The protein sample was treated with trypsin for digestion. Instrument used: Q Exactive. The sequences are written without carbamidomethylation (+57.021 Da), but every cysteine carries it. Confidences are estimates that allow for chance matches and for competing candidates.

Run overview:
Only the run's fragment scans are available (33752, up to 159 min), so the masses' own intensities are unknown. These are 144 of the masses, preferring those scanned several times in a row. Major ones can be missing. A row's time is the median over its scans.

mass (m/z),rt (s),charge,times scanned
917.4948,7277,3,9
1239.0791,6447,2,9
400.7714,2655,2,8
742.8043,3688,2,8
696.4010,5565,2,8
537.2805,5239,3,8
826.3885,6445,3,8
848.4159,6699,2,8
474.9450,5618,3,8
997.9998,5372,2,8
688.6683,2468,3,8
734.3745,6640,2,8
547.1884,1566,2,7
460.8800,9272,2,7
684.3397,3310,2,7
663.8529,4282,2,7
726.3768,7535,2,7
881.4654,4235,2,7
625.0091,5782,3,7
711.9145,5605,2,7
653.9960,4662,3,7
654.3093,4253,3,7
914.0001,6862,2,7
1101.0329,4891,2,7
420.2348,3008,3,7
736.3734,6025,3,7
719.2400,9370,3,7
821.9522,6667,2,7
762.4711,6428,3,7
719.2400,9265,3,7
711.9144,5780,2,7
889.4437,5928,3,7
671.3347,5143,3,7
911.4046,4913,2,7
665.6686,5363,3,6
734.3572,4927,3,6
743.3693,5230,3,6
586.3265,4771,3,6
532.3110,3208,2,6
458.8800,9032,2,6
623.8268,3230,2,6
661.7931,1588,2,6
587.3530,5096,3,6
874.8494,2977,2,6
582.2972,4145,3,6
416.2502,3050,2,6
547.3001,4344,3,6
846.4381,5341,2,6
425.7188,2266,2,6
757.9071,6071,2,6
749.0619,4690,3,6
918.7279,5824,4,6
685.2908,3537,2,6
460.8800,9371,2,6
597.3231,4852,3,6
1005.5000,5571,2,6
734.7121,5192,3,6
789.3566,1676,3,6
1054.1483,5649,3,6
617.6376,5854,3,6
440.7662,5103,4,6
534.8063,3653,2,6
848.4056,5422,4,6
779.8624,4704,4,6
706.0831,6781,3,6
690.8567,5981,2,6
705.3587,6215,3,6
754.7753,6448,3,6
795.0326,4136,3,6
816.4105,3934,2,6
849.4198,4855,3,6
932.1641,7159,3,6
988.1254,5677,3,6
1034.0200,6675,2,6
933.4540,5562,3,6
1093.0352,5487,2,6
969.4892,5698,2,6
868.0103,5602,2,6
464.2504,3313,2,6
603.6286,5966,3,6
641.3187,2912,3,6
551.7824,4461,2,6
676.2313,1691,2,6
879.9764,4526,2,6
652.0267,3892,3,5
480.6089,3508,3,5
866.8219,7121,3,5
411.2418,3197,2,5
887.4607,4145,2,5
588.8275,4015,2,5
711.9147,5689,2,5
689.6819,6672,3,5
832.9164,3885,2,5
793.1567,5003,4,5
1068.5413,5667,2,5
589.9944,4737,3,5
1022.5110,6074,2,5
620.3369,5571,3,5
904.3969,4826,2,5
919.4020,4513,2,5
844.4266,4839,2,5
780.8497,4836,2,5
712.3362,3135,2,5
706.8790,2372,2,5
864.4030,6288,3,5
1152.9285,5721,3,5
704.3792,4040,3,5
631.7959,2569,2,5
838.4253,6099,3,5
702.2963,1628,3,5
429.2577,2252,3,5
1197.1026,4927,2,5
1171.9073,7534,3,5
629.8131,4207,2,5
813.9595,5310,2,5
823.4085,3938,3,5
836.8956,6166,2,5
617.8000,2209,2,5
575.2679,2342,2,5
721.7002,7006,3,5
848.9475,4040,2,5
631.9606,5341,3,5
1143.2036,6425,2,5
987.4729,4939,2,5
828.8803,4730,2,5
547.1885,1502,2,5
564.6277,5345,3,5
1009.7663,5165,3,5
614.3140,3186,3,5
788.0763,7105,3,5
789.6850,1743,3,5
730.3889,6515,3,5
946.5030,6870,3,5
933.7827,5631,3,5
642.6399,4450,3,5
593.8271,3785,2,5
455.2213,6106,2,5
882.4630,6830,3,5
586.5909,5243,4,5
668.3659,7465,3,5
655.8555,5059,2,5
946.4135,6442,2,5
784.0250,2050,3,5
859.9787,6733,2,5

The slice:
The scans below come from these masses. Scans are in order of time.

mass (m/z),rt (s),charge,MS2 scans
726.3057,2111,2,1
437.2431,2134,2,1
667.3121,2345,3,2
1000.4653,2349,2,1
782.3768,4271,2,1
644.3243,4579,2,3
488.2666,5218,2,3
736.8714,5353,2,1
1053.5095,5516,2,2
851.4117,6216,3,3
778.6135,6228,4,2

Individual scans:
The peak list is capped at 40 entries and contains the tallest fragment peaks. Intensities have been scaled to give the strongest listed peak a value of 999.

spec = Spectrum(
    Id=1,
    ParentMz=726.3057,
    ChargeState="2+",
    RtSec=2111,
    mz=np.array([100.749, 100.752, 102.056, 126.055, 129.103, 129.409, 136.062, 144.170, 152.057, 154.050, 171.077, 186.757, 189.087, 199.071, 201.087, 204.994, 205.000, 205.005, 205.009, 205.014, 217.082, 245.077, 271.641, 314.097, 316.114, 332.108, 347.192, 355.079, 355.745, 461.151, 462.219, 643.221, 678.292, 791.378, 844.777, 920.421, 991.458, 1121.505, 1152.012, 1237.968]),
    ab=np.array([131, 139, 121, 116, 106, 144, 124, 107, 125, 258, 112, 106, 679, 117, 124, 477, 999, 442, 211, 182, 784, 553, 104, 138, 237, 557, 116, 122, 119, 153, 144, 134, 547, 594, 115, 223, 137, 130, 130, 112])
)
Assignments: y3 347.192 | y4 462.219 | y6 678.292 | y7 791.378 | y8 920.421 | y9 991.458 | b2 217.082 | b3 332.108 | b4 461.151 | y1-18 129.103 | b2-18 199.071 | b3-18 314.097 | b6-18 643.221 | a2 189.087 | internal-EA 201.087 | internal-ED 245.077 | internal-DEA 316.114 | immonium E 102.056
ID: SEDEAELSEDEAK
Certainty: 0.99
Next best: none found

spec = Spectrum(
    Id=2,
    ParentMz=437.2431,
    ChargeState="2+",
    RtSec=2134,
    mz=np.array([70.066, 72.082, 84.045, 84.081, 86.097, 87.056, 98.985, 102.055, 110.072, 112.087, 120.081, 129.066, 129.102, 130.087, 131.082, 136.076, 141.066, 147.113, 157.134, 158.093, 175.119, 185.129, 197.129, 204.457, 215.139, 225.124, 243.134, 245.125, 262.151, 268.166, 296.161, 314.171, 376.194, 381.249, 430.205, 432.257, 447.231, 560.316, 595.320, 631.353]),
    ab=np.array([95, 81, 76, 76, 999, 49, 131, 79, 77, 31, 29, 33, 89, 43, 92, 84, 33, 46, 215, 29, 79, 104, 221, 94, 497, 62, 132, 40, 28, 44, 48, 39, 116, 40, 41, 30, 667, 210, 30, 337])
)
Assignments: y1 175.119 | y2 262.151 | y3 376.194 | y4 447.231 | y5 560.316 | y6 631.353 | b2 243.134 | b3 314.171 | y1-17 158.093 | y2-17 245.125 | y4-17 430.205 | b2-18 225.124 | b3-18 296.161 | a1 102.055 | a2 215.139 | internal-LA-28 157.134 | internal-LA 185.129 | immonium E-18 84.045 | immonium L/I 86.097 | immonium N 87.056 | immonium R-17 112.087
ID: ELAIANSR
Certainty: 0.95
Next best: none found

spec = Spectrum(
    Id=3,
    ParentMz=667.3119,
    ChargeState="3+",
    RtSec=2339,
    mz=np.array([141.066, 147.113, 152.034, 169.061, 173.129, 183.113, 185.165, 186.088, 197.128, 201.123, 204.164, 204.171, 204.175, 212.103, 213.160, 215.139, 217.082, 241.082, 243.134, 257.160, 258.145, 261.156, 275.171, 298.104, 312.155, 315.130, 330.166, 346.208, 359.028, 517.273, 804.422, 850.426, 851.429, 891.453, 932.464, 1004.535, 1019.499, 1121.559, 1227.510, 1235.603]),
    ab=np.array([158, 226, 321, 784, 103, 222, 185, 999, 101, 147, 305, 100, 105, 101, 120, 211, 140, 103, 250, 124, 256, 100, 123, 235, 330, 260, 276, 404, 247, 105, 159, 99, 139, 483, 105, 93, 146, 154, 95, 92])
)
Assignments: y1 147.113 | y2 275.171 | y3 346.208 | y8 932.464 | y9 1019.499 | b2 186.088 | b3 315.130 | y2-18 257.160 | y2-17 258.145 | b2-17 169.061 | b3-17 298.104 | internal-LV-28 185.165 | internal-LV 213.160 | internal-EL-28 215.139 | internal-SE 217.082 | internal-EL 243.134
ID: GQELVDSDHSESEQIAQK
Certainty: 0.90
Next best: none found
Looks chimeric with: LSEISTSVQQNK, 2+, precursor 667.35. Ions: b2 201.123 | y2 261.156 | b3 330.166 | y4 517.273 | y7 804.422 | y8 891.453 | y9 1004.535

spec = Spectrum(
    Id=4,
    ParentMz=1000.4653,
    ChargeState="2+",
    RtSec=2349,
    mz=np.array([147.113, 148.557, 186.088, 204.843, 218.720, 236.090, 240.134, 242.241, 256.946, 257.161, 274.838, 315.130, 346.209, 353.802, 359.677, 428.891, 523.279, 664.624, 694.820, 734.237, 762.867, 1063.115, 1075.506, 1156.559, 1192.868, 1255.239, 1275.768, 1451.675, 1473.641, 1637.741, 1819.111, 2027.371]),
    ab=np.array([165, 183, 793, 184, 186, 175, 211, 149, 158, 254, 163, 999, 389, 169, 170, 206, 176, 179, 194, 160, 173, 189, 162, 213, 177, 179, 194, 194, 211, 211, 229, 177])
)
The same neutral mass as scan 3, in a different charge state and at about the same time. Recurring here: that scan's b2, b3, y1 and y3.
Assignments: y1 147.113 | y3 346.209 | y10 1156.559 | y13 1473.641 | b2 186.088 | b3 315.130 | y2-18 257.161
ID: GQELVDSDHSESEQIAQK
Certainty: 0.90
Next best: none found

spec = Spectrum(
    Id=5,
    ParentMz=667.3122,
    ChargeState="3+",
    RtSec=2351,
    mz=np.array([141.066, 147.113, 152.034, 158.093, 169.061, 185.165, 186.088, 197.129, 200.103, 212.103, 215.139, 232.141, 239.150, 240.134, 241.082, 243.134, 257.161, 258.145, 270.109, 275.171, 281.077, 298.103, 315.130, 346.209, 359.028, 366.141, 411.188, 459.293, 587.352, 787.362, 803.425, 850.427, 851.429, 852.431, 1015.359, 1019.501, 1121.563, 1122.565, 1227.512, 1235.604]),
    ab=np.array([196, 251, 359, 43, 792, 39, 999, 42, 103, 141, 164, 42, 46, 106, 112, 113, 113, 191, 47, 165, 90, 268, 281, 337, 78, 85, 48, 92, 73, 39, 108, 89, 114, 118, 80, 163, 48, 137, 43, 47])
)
The same precursor as scan 3 and at about the same time. The peaks in common include scan 3's b2, b3, y1, y2, y3 and y9.
Assignments: y1 147.113 | y2 275.171 | y3 346.209 | y4 459.293 | y5 587.352 | y7 803.425 | y9 1019.501 | b2 186.088 | b3 315.130 | y2-18 257.161 | y2-17 258.145 | b2-17 169.061 | b3-17 298.103 | b4-17 411.188 | a2 158.093 | internal-AQ 200.103 | internal-EL-28 215.139 | internal-EL 243.134
ID: GQELVDSDHSESEQIAQK
Certainty: 0.99
Next best: none found

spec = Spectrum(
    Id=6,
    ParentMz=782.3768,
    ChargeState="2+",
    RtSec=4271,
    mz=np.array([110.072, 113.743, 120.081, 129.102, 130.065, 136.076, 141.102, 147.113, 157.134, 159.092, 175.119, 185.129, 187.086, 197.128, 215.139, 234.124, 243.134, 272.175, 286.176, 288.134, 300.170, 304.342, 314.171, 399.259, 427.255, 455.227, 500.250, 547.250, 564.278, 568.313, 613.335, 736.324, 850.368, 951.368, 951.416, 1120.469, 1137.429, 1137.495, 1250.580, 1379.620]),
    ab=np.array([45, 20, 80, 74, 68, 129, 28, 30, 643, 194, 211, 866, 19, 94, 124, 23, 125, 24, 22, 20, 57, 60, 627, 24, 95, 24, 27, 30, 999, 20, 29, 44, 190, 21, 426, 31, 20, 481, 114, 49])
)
Assignments: y1 175.119 | y4 564.278 | y6 736.324 | y7 850.368 | y8 951.416 | y9 1137.495 | y10 1250.580 | y11 1379.620 | b2 185.129 | b3 314.171 | b4 427.255 | b5 613.335 | y4-17 547.250 | y9-17 1120.469 | a2 157.134 | a3 286.176 | a4 399.259 | internal-LE-28 215.139 | internal-LE 243.134 | internal-IW-28 272.175 | internal-WT 288.134 | internal-IW 300.170 | immonium Y 136.076 | immonium W 159.092
ID: ALEIWTNGDPYER
Certainty: 0.99
Next best: none found

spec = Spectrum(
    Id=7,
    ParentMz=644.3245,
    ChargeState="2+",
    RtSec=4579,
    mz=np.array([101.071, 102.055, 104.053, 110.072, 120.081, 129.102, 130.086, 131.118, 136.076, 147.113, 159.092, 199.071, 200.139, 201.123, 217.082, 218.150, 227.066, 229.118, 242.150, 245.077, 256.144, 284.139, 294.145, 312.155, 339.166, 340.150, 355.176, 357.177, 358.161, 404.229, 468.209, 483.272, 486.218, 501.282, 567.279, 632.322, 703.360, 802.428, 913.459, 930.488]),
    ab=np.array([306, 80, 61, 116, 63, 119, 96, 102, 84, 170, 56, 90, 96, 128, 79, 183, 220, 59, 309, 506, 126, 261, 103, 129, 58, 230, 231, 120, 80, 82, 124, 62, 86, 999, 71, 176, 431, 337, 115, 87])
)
Assignments: y1 147.113 | y2 218.150 | y3 404.229 | y4 501.282 | y5 632.322 | y6 703.360 | y7 802.428 | y8 930.488 | b2 245.077 | b3 358.161 | b4 486.218 | y1-18 129.102 | y1-17 130.086 | y2-18 200.139 | y2-17 201.123 | y4-18 483.272 | y8-17 913.459 | b2-18 227.066 | b3-18 340.150 | b4-18 468.209 | b5-18 567.279 | a1 102.055 | a2 217.082 | internal-DL 229.118 | internal-LQ 242.150 | internal-PW-28 256.144 | internal-PW 284.139 | internal-PWA 355.176 | internal-DLQ 357.177 | immonium Q 101.071 | immonium M 104.053 | immonium W 159.092
ID: EDLQVAMPWAK
Certainty: 0.99
Next best: none found

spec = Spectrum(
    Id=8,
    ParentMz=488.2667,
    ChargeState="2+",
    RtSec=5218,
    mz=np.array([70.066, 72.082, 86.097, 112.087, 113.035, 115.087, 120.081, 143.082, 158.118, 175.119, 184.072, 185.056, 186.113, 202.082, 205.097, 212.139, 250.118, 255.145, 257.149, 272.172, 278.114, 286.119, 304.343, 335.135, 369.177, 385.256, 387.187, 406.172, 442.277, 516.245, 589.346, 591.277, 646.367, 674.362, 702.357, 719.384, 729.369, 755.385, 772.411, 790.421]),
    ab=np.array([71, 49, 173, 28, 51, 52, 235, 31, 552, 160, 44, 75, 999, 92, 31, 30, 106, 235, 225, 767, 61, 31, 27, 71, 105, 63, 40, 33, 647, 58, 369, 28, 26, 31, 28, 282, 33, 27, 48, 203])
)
Assignments: y1 175.119 | y2 272.172 | y3 385.256 | y5 589.346 | y6 646.367 | b4 387.187 | b6 591.277 | y2-17 255.145 | b4-18 369.177 | immonium P 70.066 | immonium V 72.082 | immonium L/I 86.097 | immonium R-17 112.087 | immonium F 120.081
ID: VETGGFIPR
Certainty: 0.95
Next best: none found

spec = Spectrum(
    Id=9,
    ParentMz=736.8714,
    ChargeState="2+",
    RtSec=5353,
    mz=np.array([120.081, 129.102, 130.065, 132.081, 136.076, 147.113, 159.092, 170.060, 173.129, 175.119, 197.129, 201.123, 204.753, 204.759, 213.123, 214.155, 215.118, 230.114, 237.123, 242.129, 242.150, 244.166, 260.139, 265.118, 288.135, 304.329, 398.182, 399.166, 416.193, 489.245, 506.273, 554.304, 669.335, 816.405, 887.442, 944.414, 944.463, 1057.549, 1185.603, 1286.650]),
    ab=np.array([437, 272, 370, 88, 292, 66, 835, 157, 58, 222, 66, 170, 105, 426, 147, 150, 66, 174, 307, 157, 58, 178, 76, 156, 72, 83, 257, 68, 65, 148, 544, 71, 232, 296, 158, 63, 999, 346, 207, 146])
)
Assignments: y1 175.119 | y4 506.273 | y5 669.335 | y6 816.405 | y7 887.442 | y8 944.463 | y9 1057.549 | y10 1185.603 | y11 1286.650 | b2 288.135 | b3 416.193 | y4-17 489.245 | b3-18 398.182 | b3-17 399.166 | a2 260.139 | internal-QL-28 214.155 | internal-TQ 230.114 | internal-QL 242.150 | immonium F 120.081 | immonium Y 136.076 | immonium W 159.092
ID: WTQLGAFYPFSR
Certainty: 0.99
Next best: none found

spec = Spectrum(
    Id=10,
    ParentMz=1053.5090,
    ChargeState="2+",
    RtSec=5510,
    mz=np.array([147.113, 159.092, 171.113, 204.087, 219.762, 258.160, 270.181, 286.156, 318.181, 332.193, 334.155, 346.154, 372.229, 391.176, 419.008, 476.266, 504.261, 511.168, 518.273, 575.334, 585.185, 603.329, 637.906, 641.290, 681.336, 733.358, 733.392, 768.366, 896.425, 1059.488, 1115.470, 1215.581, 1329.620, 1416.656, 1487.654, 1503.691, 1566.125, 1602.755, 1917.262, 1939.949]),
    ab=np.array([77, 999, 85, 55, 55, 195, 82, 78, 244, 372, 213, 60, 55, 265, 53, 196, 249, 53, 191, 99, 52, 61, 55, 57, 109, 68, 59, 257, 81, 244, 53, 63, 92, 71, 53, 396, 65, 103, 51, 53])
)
Assignments: y1 147.113 | y4 332.193 | y5 518.273 | y6 681.336 | y7 768.366 | y8 896.425 | y9 1059.488 | y11 1215.581 | y12 1329.620 | y13 1416.656 | y14 1503.691 | y15 1602.755 | b2 171.113 | b3 318.181 | b4 504.261 | b5 603.329 | a4 476.266 | a5 575.334 | internal-WV-28 258.160 | internal-WV 286.156 | internal-FW 334.155 | internal-GFW 391.176 | immonium W 159.092
ID: LGFWVSSNGVYQSYWGGAK
Certainty: 0.99
Next best: none found

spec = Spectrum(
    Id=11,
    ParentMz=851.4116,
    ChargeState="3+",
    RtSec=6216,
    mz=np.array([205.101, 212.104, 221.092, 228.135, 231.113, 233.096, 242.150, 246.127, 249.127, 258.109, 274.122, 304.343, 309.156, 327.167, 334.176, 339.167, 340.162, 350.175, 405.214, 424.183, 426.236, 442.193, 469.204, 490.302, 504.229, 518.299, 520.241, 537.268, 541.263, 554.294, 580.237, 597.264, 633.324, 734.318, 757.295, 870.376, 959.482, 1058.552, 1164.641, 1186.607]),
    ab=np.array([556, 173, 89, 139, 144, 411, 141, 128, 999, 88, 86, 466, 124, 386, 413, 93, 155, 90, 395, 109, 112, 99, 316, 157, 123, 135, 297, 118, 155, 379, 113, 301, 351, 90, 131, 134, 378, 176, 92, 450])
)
Assignments: y2 249.127 | y3 350.175 | b2 221.092 | b3 334.176 | b4 405.214 | b5 518.299 | b6 633.324 | b9 959.482 | b10 1058.552 | b11 1186.607 | a5 490.302 | internal-GIA 242.150 | internal-PTQ-18 309.156 | internal-PTQ 327.167 | internal-QPN 340.162 | internal-PTQV 426.236 | internal-DPTQ 442.193 | internal-PNQE 469.204 | internal-PTQVQ 554.294 | internal-PNQEQ 597.264 | internal-PNQEQC 757.295
ID: YGIALDPTQVQPNQEQCLFTMV
Certainty: 0.90
Next best: none found

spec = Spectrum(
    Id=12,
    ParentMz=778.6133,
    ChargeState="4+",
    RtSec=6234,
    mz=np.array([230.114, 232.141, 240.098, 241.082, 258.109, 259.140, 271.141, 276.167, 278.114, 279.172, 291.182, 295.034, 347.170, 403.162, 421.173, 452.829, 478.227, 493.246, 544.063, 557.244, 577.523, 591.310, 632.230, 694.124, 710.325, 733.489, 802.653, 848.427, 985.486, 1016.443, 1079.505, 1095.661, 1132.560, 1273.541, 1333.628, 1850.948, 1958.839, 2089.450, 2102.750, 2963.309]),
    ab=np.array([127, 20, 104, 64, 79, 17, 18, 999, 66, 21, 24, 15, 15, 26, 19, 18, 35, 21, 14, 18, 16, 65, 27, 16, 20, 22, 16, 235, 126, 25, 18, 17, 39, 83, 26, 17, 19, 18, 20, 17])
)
Assignments: y2 276.167 | y4 478.227 | y5 591.310 | y7 848.427 | y8 985.486 | y8^2+ 493.246 | y9 1132.560 | y11 1333.628 | b2 258.109 | b3 421.173 | y2-17 259.140 | b2-18 240.098 | b2-17 241.082 | b3-18 403.162 | b5-18 632.230 | b8-17 1016.443 | b10-17 1273.541 | b11-18^2+ 710.325 | a2 230.114 | internal-AQA 271.141 | internal-YN 278.114 | internal-FAQ 347.170
ID: QEYNDNLRQEFAQAANSFHAWLSDTR
Certainty: 0.90
Next best: none found

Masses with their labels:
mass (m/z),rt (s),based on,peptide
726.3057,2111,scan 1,SEDEAELSEDEAK
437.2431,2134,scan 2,ELAIANSR
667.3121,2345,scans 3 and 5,GQELVDSDHSESEQIAQK
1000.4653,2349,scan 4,GQELVDSDHSESEQIAQK
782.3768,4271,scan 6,ALEIWTNGDPYER
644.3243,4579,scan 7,EDLQVAMPWAK
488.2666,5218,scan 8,VETGGFIPR
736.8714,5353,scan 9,WTQLGAFYPFSR
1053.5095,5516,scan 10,LGFWVSSNGVYQSYWGGAK
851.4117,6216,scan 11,YGIALDPTQVQPNQEQCLFTMV
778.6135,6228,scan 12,QEYNDNLRQEFAQAANSFHAWLSDTR